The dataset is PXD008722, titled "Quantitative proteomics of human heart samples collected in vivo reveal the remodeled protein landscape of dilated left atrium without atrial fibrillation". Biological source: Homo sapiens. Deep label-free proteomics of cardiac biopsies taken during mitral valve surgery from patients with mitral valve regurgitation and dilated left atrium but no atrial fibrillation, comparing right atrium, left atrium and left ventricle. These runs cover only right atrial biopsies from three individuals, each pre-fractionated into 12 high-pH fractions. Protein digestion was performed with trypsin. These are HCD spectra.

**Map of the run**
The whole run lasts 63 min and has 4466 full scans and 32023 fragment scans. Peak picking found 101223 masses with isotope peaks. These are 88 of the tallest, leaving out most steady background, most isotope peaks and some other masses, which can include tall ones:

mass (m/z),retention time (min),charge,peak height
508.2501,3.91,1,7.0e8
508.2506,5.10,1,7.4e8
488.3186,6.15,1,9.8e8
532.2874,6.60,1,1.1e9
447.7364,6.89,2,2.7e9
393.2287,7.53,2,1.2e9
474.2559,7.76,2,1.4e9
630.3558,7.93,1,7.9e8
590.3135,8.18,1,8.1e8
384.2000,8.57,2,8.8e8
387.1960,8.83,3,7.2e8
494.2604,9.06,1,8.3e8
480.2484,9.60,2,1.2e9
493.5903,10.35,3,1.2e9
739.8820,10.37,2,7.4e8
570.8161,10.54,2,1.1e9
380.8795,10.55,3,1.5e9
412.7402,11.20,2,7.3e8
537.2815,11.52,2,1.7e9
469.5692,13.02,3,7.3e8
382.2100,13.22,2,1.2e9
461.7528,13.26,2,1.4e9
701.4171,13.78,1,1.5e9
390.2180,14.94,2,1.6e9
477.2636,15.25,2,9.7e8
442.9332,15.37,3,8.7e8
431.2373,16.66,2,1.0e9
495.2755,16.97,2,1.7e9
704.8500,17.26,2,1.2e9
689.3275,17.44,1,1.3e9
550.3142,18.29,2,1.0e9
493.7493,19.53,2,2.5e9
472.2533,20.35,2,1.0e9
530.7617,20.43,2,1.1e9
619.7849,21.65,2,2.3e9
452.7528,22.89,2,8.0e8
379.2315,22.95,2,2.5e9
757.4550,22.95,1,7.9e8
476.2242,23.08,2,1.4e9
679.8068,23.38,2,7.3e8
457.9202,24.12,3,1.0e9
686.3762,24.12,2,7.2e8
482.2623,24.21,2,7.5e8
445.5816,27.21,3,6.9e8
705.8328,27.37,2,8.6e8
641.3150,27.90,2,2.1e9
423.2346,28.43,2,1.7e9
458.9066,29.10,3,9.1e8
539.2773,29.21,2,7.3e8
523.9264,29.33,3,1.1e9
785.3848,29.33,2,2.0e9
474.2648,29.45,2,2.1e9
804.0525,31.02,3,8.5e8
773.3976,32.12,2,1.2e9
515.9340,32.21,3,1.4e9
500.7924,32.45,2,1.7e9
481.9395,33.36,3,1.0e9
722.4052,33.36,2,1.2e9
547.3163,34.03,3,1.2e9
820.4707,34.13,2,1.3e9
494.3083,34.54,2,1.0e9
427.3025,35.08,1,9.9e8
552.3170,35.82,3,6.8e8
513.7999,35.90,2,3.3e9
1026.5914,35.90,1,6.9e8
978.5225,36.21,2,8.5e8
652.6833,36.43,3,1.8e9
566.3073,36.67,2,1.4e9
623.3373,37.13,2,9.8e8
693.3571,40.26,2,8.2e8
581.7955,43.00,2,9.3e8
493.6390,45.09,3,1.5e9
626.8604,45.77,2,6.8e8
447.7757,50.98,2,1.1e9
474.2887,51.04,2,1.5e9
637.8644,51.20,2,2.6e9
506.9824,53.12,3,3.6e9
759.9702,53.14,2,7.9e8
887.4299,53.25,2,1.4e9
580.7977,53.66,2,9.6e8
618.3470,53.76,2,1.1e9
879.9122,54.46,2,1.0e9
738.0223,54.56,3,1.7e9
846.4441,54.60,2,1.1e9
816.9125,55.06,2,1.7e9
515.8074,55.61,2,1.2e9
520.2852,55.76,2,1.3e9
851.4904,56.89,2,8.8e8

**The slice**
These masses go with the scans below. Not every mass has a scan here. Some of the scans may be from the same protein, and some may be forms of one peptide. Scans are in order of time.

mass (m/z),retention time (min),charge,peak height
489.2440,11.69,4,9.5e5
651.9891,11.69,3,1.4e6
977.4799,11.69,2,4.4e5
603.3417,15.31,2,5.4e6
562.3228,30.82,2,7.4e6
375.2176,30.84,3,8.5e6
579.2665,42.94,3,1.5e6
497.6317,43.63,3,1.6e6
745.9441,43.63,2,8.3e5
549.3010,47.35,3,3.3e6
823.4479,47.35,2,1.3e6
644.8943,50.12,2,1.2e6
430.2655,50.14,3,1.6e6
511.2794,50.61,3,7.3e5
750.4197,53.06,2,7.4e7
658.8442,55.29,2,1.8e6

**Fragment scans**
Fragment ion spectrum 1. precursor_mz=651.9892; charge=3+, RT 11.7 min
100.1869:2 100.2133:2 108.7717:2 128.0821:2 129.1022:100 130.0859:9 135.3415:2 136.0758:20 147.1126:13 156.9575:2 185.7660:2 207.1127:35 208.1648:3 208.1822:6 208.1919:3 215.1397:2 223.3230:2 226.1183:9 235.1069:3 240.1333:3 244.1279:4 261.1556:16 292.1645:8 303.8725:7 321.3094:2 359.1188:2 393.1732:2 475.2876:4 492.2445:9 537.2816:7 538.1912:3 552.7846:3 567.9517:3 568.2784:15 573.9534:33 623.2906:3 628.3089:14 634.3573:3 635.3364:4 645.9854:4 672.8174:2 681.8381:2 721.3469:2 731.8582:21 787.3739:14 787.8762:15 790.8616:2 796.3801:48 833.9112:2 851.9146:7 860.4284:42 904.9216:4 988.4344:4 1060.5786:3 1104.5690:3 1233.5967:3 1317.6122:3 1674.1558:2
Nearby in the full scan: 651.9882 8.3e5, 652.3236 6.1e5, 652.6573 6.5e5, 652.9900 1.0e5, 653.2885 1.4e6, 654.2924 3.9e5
Annotated peaks: y1 +K at 147.11 | y2 +N at 261.16 | y4 +TL at 475.29 | y9 at 1104.57 | y9(2+) at 552.78 | y10 +E at 1233.60 | y12(2+) +TQ at 731.86 | y13(2+) +E at 796.38 | y14(2+) +K at 860.43 | y14(3+) at 573.95 | y15(3+) +Y at 628.31 | b2 +AY at 235.11 | b4 +KE at 492.24 | b6 +TQ at 721.35 | b13(2+) at 790.86 | y1-18 at 129.10 | y1-17 at 130.09 | y2-17 at 244.13 | y11-17(2+) at 672.82 | y13-18(2+) at 787.37 | y14-17(2+) at 851.91 | a2 at 207.11 | prec-18(3+) at 645.99 | int(TL) at 215.14 | int(YK) at 292.16 | imm(Y) at 136.08 | y13-18(2+)+i at 787.88
Candidate peptides:
* AYKETQETQERDTLNK [99%]
Protein: Translation initiation factor IF-3, mitochondrial (MTIF3, Q9H2K0)

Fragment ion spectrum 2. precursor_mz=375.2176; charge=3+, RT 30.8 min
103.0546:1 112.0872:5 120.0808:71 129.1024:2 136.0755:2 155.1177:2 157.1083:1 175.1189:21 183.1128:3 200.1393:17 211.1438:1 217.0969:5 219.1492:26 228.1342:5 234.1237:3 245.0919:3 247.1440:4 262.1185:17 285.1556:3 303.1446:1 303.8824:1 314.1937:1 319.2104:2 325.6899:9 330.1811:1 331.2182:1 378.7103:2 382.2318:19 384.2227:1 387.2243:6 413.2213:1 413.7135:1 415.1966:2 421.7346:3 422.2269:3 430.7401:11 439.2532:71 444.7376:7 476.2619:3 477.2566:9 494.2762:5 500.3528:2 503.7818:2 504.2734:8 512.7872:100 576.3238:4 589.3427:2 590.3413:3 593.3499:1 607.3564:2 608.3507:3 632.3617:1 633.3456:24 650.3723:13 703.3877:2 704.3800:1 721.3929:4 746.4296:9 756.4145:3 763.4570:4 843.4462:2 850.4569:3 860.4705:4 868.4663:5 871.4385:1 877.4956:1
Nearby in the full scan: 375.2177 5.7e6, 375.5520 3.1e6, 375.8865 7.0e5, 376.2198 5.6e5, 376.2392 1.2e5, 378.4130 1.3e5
Annotated peaks: y1 +R at 175.12 | y2 +R at 331.22 | y4 +VY at 593.35 | y5 +G at 650.37 | y5(2+) at 325.69 | y6 +L at 763.46 | y6(2+) at 382.23 | y7 +N at 877.50 | y7(2+) at 439.25 | y8(2+) +F at 512.79 | b2 +VF at 247.14 | y1-18 at 157.11 | y2-17 at 314.19 | y3-17 at 477.26 | y4-17 at 576.32 | y5-17 at 633.35 | y6-17 at 746.43 | y7-17 at 860.47 | y7-17(2+) at 430.74 | y8-17(2+) at 504.27 | a2 at 219.15 | int(NL-28) at 200.14 | int(NL) at 228.13 | int(FN-28) at 234.12 | int(FN) at 262.12 | int(NLG) at 285.16 | int(NLGV) at 384.22 | int(GVYR) at 476.26 | imm(R-17) at 112.09 | imm(F) at 120.08 | imm(Y) at 136.08
Candidate peptides:
* VFNLGVYRR [99%]
Protein: 6-phosphofructo-2-kinase/fructose-2,6-bisphosphatase 2 (PFKFB2, O60825)

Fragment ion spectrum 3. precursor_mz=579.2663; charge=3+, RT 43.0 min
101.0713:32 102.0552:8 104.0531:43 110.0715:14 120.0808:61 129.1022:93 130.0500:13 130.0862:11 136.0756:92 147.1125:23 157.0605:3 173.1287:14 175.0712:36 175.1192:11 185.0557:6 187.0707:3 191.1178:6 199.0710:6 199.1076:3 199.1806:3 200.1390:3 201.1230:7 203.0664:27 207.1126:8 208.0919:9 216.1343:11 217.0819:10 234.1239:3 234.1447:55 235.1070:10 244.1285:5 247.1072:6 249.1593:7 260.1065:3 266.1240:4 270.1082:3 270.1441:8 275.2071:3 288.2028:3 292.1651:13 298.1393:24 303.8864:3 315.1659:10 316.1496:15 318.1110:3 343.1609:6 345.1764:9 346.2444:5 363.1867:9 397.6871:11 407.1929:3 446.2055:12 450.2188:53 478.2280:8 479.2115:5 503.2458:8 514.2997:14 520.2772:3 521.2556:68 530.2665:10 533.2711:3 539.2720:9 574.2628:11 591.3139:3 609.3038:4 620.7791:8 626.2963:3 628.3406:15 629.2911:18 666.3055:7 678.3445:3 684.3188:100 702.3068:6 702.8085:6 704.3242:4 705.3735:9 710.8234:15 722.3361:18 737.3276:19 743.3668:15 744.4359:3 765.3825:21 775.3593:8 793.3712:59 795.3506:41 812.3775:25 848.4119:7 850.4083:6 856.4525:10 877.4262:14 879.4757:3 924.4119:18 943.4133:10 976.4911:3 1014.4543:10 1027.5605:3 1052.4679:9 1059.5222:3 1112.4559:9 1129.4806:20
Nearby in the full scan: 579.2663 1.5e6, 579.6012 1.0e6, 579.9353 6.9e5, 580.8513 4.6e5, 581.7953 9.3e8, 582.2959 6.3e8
Annotated peaks: y1 +K at 147.11 | y2 +S at 234.14 | y3 +E at 363.19 | y4 +S at 450.22 | y5 +A at 521.26 | y6 +Y at 684.32 | y7 +Q at 812.38 | y8 +M at 943.41 | y9 +A at 1014.45 | y10 +D at 1129.48 | y11(2+) +K at 629.29 | y12(2+) +Y at 710.82 | b2 +DS at 203.07 | b3 +L at 316.15 | b4 +Y at 479.21 | b6 +KD at 722.34 | b7 +A at 793.37 | b8 +M at 924.41 | b9 +Q at 1052.47 | y1-18 at 129.10 | y1-17 at 130.09 | y2-18 at 216.13 | y3-18 at 345.18 | y5-18 at 503.25 | y6-18 at 666.31 | y7-18(2+) at 397.69 | y10-17 at 1112.46 | y11-17(2+) at 620.78 | y12-17(2+) at 702.31 | b2-18 at 185.06 | b3-18 at 298.14 | b6-18 at 704.32 | b7-18 at 775.36 | a2 at 175.07 | int(SL-28) at 173.13 | int(DA) at 187.07 | int(SE-18) at 199.07 | int(SL) at 201.12 | int(YA-28) at 207.11 | int(SE) at 217.08 | int(YA) at 235.11 | int(KD) at 244.13 | int(MQ) at 260.11 | int(YK) at 292.17 | int(KDA) at 315.17 | int(DAM) at 318.11 | int(YKD) at 407.19 | int(KDAM) at 446.21 | int(YKDA) at 478.23 | int(LYKD) at 520.28 | imm(Q) at 101.07 | imm(E) at 102.06 | imm(M) at 104.05 | imm(Y) at 136.08 | y12-17(2+)+i at 702.81
Candidate peptides:
* DSLYKDAMQYASESK [99%]
Protein: Clathrin heavy chain 1 (CLTC, Q00610)
Another precursor seems to contribute: HQLTEVGLLDNPELR, 3+, precursor 578.64. Ions: y1 at 175.12 | b2 at 266.12 | y2 at 288.20 | y4 at 514.30 | y5 at 628.34 | y6 at 743.37 | b7 at 765.38 | y7 at 856.45

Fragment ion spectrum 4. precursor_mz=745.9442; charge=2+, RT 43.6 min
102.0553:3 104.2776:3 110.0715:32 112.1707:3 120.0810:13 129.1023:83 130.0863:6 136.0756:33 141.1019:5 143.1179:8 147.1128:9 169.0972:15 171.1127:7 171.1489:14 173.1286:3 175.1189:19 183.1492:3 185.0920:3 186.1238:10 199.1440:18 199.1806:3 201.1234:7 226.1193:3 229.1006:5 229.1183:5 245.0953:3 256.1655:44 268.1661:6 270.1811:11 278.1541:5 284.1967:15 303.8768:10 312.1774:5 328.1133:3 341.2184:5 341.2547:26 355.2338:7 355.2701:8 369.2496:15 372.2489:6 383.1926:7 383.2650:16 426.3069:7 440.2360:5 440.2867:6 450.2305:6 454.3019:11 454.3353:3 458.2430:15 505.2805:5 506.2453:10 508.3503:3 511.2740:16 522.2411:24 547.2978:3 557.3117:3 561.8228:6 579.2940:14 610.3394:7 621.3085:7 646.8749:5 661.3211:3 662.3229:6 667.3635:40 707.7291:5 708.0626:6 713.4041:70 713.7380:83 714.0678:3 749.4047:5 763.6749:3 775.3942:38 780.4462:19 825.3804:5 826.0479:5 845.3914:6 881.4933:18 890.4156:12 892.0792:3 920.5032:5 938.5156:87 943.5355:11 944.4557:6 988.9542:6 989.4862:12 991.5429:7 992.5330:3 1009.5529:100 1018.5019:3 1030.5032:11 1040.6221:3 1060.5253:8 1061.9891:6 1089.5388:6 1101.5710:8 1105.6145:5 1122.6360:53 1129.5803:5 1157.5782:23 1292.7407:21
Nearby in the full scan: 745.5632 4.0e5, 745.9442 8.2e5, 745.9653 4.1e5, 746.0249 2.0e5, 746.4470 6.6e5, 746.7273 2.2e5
Annotated peaks: y1 +R at 175.12 | y2 +H at 312.18 | y3 +Q at 440.24 | y4 +A at 511.27 | y5 +V at 610.34 | y6 +G at 667.36 | y7 +L at 780.45 | y8 +T at 881.49 | y9 +G at 938.52 | y10 +A at 1009.55 | y10(2+) at 505.28 | y11 +L at 1122.64 | y11(2+) at 561.82 | y13 +GL at 1292.74 | y13(2+) at 646.87 | b2 +VV at 199.14 | b3 +G at 256.17 | b4 +L at 369.25 | y9-18 at 920.50 | y10-18 at 991.54 | y10-17 at 992.53 | y11-17 at 1105.61 | a2 at 171.15 | a4 at 341.25 | int(VGL) at 270.18 | int(GLL) at 284.20 | int(LGVA) at 341.22 | int(GLLA) at 355.23 | int(VGLL) at 383.27 | imm(H) at 110.07
Candidate peptides:
* VVGLLAGTLGVAQHR [99%]
Protein: 2-(3-amino-3-carboxypropyl)histidine synthase subunit 2 (DPH2, Q9BQC3)

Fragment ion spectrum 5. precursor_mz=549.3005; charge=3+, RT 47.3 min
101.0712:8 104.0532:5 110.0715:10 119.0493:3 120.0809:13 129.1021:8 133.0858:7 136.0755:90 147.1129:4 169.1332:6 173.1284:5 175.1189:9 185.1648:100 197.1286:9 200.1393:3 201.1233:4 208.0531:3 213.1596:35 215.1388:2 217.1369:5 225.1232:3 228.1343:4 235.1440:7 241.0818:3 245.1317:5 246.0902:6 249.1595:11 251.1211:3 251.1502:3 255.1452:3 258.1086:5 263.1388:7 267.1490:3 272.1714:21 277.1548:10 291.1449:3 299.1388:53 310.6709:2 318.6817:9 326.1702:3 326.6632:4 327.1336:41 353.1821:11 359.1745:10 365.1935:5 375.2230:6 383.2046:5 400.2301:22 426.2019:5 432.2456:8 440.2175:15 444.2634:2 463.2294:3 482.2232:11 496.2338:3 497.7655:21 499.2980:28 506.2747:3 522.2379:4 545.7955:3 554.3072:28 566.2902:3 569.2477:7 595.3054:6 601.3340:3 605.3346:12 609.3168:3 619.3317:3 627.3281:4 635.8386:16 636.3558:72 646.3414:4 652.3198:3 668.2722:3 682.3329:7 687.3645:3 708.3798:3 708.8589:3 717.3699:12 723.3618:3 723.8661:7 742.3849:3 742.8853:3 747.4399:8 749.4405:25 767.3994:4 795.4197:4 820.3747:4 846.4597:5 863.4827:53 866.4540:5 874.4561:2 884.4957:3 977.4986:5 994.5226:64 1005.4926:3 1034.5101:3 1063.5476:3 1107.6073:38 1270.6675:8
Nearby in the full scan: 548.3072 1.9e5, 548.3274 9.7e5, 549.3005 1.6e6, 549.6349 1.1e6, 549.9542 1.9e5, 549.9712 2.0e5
Annotated peaks: y1 +R at 175.12 | y2 +P at 272.17 | y3 +Q at 400.23 | y4 +V at 499.30 | y5 +H at 636.36 | y5(2+) at 318.68 | y6 +I at 749.44 | y6(2+) at 375.22 | y7 +N at 863.48 | y7(2+) at 432.25 | y8 +M at 994.52 | y8(2+) at 497.77 | y9 +L at 1107.61 | y9(2+) at 554.31 | y10 +Y at 1270.67 | y10(2+) at 635.84 | y11(2+) +Y at 717.37 | b2 +IV at 213.16 | y2-17 at 255.15 | y3-17 at 383.20 | y5-17 at 619.33 | y7-17 at 846.46 | y8-17 at 977.50 | y9-17(2+) at 545.80 | y10-17(2+) at 627.33 | y11-17(2+) at 708.86 | a2 at 185.16 | int(NI-28) at 200.14 | int(LM-28) at 217.14 | int(NI) at 228.13 | int(VY-28) at 235.14 | int(LM) at 245.13 | int(MN) at 246.09 | int(YL-28) at 249.16 | int(IH) at 251.15 | int(VY) at 263.14 | int(YL) at 277.15 | int(YY-28) at 299.14 | int(YY) at 327.13 | int(LMN) at 359.17 | int(NIH) at 365.19 | int(VYY) at 426.20 | int(YYL) at 440.22 | int(MNIH) at 496.23 | int(YLMN) at 522.24 | imm(Q) at 101.07 | imm(M) at 104.05 | imm(H) at 110.07 | imm(Y) at 136.08
Candidate peptides:
* IVYYLMNIHVQPR [99%]
Protein: 6-phosphofructo-2-kinase/fructose-2,6-bisphosphatase 2 (PFKFB2, O60825) (or a close relative)

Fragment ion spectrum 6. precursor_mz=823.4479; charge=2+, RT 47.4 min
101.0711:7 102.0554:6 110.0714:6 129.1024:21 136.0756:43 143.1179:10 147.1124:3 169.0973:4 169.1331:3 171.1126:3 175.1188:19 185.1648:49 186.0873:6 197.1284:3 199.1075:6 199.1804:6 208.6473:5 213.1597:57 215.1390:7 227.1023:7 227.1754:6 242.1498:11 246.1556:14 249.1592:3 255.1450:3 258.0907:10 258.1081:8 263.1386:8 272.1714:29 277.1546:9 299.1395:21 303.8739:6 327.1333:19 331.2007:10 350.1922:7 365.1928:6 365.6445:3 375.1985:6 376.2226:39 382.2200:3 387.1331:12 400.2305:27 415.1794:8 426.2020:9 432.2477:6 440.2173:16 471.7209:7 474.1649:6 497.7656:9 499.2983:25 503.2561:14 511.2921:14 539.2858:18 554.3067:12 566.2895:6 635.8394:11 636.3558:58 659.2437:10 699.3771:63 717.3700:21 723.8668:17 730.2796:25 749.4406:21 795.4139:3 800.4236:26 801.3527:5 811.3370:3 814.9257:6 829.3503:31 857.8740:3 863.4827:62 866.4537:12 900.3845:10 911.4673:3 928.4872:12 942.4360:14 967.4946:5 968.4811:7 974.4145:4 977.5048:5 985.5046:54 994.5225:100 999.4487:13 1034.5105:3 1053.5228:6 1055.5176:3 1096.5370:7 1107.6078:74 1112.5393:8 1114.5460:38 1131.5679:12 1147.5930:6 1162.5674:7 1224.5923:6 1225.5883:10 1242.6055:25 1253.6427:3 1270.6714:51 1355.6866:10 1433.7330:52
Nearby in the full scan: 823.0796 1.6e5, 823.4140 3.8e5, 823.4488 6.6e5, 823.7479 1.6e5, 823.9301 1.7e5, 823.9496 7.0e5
The same neutral mass as scan 5, at another charge and at about the same time. Recurring here: that scan's y7(2+), y8, y8(2+), y9, y9(2+), y10, y10(2+) and y11(2+).
Annotated peaks: y1 +R at 175.12 | y2 +P at 272.17 | y3 +Q at 400.23 | y4 +V at 499.30 | y5 +H at 636.36 | y6 +I at 749.44 | y7 +N at 863.48 | y7(2+) at 432.25 | y8 +M at 994.52 | y8(2+) at 497.77 | y9 +L at 1107.61 | y9(2+) at 554.31 | y10 +Y at 1270.67 | y10(2+) at 635.84 | y11 +Y at 1433.73 | y11(2+) at 717.37 | b2 +IV at 213.16 | b3 +Y at 376.22 | b4 +Y at 539.29 | b9 at 1147.59 | y2-17 at 255.15 | y3-18 at 382.22 | y8-17 at 977.50 | y10-17 at 1253.64 | a2 at 185.16 | a4 at 511.29 | prec-17(2+) at 814.93 | int(YL-28) at 249.16 | int(VY) at 263.14 | int(YL) at 277.15 | int(YY-28) at 299.14 | int(YY) at 327.13 | int(NIH) at 365.19 | int(VYY) at 426.20 | int(YYL) at 440.22 | imm(Q) at 101.07 | imm(H) at 110.07 | imm(Y) at 136.08
Candidate peptides:
* IVYYLMNIHVQPR [99%]
Protein: 6-phosphofructo-2-kinase/fructose-2,6-bisphosphatase 2 (PFKFB2, O60825) (or a close relative)

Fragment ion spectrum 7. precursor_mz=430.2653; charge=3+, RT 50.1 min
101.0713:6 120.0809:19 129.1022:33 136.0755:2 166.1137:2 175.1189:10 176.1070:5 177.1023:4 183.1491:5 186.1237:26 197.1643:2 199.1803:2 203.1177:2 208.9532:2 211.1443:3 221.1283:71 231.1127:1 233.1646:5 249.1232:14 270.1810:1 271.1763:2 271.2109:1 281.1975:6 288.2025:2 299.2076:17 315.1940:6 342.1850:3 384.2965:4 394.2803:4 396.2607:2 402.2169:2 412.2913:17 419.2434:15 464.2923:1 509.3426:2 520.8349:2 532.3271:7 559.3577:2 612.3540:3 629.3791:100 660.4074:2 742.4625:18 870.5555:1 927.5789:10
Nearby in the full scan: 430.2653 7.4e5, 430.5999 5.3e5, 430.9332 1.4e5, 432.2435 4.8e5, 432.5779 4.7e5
Annotated peaks: y1 +R at 175.12 | y2 +L at 288.20 | y3 +M at 419.24 | y4 +I at 532.33 | y5 +P at 629.38 | y5(2+) at 315.19 | y6 +I at 742.46 | y8 +GK at 927.58 | y8(2+) at 464.29 | y9(2+) +I at 520.83 | b2 +TF at 249.12 | b6 at 660.41 | y2-17 at 271.18 | y3-17 at 402.22 | y5-17 at 612.35 | b2-18 at 231.11 | a2 at 221.13 | int(IP-28) at 183.15 | int(GK) at 186.12 | int(IP) at 211.14 | int(IGK) at 299.21 | int(PIM) at 342.19 | int(GKIP) at 396.26 | int(IGKI) at 412.29 | imm(F) at 120.08
Candidate peptides:
* TFIGKIPIMLR [99%]
Protein: DNA-directed RNA polymerase II subunit RPB2 (POLR2B, P30876)

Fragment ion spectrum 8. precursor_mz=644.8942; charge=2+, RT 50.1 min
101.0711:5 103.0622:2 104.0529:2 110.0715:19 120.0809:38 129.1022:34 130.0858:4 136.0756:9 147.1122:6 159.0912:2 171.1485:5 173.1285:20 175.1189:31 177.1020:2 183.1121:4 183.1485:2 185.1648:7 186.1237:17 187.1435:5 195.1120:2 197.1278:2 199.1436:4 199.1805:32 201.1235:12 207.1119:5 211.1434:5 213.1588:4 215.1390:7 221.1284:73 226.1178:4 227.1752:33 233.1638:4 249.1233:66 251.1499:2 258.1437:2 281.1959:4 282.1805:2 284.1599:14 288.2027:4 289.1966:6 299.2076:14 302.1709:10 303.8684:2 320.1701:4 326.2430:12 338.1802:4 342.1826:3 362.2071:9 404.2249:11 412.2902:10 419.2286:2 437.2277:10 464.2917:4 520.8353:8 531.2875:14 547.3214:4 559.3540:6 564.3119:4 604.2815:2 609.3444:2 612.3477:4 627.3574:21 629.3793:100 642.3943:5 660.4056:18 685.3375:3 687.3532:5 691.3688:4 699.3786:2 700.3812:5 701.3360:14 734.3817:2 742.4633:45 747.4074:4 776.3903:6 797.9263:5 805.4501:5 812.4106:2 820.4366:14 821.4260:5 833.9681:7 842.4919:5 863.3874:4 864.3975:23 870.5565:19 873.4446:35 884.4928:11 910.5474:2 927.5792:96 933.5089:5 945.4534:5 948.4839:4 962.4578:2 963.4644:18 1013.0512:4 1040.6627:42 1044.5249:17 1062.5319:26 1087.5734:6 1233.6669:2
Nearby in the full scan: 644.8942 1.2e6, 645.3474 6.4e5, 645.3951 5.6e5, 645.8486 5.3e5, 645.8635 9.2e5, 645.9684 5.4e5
Same neutral mass as scan 7, at another charge and at about the same time. Recurring here: that scan's b6, y1, y2, y5, y6, y8, y8(2+) and y9(2+).
Annotated peaks: y1 +R at 175.12 | y2 +L at 288.20 | y5 +PIM at 629.38 | y6 +I at 742.46 | y8 +GK at 927.58 | y8(2+) at 464.29 | y9 +I at 1040.66 | y9(2+) at 520.84 | b2 +TF at 249.12 | b3 +I at 362.21 | b4 +G at 419.23 | b5 +K at 547.32 | b6 +I at 660.41 | y5-17 at 612.35 | y8-17 at 910.55 | b6-18 at 642.39 | a2 at 221.13 | int(IP-28) at 183.15 | int(GK) at 186.12 | int(IP) at 211.14 | int(IGK) at 299.21 | int(PIM) at 342.18 | int(IGKI) at 412.29 | imm(M) at 104.05 | imm(F) at 120.08
Candidate peptides:
* TFIGKIPIMLR [99%]
Protein: DNA-directed RNA polymerase II subunit RPB2 (POLR2B, P30876)

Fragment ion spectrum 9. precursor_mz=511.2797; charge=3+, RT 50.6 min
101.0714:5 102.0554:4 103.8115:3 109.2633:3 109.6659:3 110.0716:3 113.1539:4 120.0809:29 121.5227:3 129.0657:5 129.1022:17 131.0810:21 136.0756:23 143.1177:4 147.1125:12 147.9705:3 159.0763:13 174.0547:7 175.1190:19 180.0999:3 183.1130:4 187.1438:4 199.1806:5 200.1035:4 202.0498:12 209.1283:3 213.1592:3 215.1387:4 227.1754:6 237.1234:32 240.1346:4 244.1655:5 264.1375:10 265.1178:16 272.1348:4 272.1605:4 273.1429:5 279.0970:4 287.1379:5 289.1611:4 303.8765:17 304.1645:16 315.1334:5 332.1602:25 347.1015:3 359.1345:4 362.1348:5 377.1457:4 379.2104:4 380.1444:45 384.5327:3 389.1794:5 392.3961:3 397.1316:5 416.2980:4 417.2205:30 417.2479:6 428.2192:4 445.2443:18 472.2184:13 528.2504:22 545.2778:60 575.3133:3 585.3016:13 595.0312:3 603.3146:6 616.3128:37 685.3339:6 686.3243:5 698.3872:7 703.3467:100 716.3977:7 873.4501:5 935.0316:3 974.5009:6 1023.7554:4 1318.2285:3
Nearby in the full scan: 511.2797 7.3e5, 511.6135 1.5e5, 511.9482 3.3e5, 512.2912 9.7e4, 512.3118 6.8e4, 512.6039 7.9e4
Annotated peaks: y1 +R at 175.12 | y2 +N at 289.16 | y3 +Q at 417.22 | y4 +Q at 545.28 | y4(2+) at 273.14 | y5 +A at 616.31 | y6 +S at 703.35 | y8 +GI at 873.45 | y9 +T at 974.50 | b2 +W(+31.99)L at 332.16 | b3 +L at 445.24 | b6 +LTG at 716.40 | y2-17 at 272.13 | y4-17 at 528.25 | y6-18 at 685.33 | y6-17 at 686.32 | b6-18 at 698.39 | a2 at 304.16 | a3 at 417.25 | int(TG-28) at 131.08 | int(TG) at 159.08 | int(LT-28) at 187.14 | int(LL-28) at 199.18 | int(AQ) at 200.10 | int(LT) at 215.14 | int(LL) at 227.18 | int(LTG) at 272.16 | imm(Q) at 101.07
Candidate peptides:
* W(+31.99)LLLTGISAQQNR [90%]
Protein: Clathrin heavy chain 1 (CLTC, Q00610)

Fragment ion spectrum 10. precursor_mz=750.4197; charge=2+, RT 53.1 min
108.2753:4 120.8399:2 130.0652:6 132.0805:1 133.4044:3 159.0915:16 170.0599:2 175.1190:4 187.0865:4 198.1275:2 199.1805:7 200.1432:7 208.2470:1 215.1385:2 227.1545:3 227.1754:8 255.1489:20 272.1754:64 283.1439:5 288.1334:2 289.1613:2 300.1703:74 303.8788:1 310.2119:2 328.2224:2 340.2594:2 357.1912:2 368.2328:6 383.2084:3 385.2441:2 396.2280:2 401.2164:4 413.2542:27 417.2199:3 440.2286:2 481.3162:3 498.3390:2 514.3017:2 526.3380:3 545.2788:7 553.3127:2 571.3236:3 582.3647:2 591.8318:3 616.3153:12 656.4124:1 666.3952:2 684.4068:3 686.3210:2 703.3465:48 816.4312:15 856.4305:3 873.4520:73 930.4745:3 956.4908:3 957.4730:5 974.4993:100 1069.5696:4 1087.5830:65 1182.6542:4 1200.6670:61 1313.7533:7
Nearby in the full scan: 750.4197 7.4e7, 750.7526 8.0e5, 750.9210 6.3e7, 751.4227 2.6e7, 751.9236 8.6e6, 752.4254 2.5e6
Relative to scan 9, this peptide measures about 31.99 Da lighter. Shared peaks include scan 9's y1, y2, y3, y4, y5, y6, y8 and y9. Shifted by that mass: scan 9's b2 to 300.17, b3 to 413.25, b6 to 684.41.
Annotated peaks: y1 +R at 175.12 | y2 +N at 289.16 | y3 +Q at 417.22 | y4 +Q at 545.28 | y5 +A at 616.32 | y6 +S at 703.35 | y7 +I at 816.43 | y8 +G at 873.45 | y9 +T at 974.50 | y10 +L at 1087.58 | y11 +L at 1200.67 | y12 +L at 1313.75 | b2 +WL at 300.17 | b3 +L at 413.25 | b4 +L at 526.34 | b6 +TG at 684.41 | y6-17 at 686.32 | y8-17 at 856.43 | y9-18 at 956.49 | y9-17 at 957.47 | y10-18 at 1069.57 | y11-18 at 1182.65 | y11-18(2+) at 591.83 | b6-18 at 666.40 | a2 at 272.18 | a6 at 656.41 | int(LL-28) at 199.18 | int(LT) at 215.14 | int(LL) at 227.18 | int(LLT-18) at 310.21 | int(LLT) at 328.22 | int(LLL) at 340.26 | int(LLTG) at 385.24 | imm(W) at 159.09
Candidate peptides:
* WLLLTGISAQQNR [99%]
Protein: Clathrin heavy chain 1 (CLTC, Q00610)

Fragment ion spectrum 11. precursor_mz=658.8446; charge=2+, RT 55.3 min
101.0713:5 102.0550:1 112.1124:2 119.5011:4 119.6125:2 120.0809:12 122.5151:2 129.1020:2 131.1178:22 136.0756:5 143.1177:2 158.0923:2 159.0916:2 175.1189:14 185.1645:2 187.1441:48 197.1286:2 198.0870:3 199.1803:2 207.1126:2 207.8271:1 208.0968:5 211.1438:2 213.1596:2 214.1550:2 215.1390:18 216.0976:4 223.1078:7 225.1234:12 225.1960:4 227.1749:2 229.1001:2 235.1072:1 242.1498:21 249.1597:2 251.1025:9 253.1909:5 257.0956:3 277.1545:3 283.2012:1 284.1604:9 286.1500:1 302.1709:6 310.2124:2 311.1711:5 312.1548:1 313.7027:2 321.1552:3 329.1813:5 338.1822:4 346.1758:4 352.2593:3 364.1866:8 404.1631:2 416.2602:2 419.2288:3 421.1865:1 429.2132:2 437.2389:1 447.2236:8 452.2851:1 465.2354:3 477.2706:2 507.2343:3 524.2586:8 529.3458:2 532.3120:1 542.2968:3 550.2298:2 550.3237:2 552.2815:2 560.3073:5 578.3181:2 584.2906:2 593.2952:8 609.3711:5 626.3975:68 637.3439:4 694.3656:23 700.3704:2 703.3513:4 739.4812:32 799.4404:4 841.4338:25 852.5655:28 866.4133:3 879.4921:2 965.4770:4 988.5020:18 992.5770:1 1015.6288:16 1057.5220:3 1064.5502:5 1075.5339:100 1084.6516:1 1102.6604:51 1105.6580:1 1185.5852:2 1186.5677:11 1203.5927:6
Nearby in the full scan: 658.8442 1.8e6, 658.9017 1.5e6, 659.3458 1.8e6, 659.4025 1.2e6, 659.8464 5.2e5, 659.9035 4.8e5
Annotated peaks: y1 +R at 175.12 | y2 +Y at 338.18 | y3 +W at 524.26 | y4 +L at 637.34 | y5 +G at 694.37 | y6 +F at 841.43 | y7 +F at 988.50 | y8 +S at 1075.53 | y9 +Q at 1203.59 | b2 +IQ at 242.15 | b3 +S at 329.18 | y1-17 at 158.09 | y2-17 at 321.16 | y3-17 at 507.23 | y8-18 at 1057.52 | y9-18 at 1185.59 | y9-17 at 1186.57 | y9-18(2+) at 593.30 | b2-17 at 225.12 | b3-18 at 311.17 | b3-17 at 312.15 | a2 at 214.16 | imm(Q) at 101.07 | imm(F) at 120.08 | imm(Y) at 136.08 | imm(W) at 159.09
Candidate peptides:
* IQSFFGLWYR [99%]
Protein: Rab-interacting lysosomal protein (RILP, Q96NA2)

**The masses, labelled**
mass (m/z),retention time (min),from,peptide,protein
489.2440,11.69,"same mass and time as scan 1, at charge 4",AYKETQETQERDTLNK,MTIF3
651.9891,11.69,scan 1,AYKETQETQERDTLNK,MTIF3
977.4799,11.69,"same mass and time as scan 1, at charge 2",AYKETQETQERDTLNK,MTIF3
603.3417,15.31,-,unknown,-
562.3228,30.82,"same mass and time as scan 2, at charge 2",VFNLGVYRR,PFKFB2
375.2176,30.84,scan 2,VFNLGVYRR,PFKFB2
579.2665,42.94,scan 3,DSLYKDAMQYASESK,CLTC
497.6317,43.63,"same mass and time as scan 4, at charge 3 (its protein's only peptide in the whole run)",VVGLLAGTLGVAQHR,DPH2 (rests on one peptide)
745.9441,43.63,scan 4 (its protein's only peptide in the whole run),VVGLLAGTLGVAQHR,DPH2 (rests on one peptide)
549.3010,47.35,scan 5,IVYYLMNIHVQPR,PFKFB2 (or a close relative)
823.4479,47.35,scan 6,IVYYLMNIHVQPR,PFKFB2 (or a close relative)
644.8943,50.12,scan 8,TFIGKIPIMLR,POLR2B
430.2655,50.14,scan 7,TFIGKIPIMLR,POLR2B
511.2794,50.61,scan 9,W(+31.99)LLLTGISAQQNR,CLTC
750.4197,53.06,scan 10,WLLLTGISAQQNR,CLTC
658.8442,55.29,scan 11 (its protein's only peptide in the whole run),IQSFFGLWYR,RILP (rests on one peptide)

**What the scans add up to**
- Scans 2, 5 and 6: 2 peptides of 6-phosphofructo-2-kinase/fructose-2,6-bisphosphatase 2 (PFKFB2, O60825). These scans cover residues 71-79 and 238-250 of its 505 residues. 1 of the peptides could also come from a close relative.
- Scans 3, 9 and 10: 2 peptides of Clathrin heavy chain 1 (CLTC, Q00610). These scans cover residues 164-176 and 1531-1545 of its 1675 residues.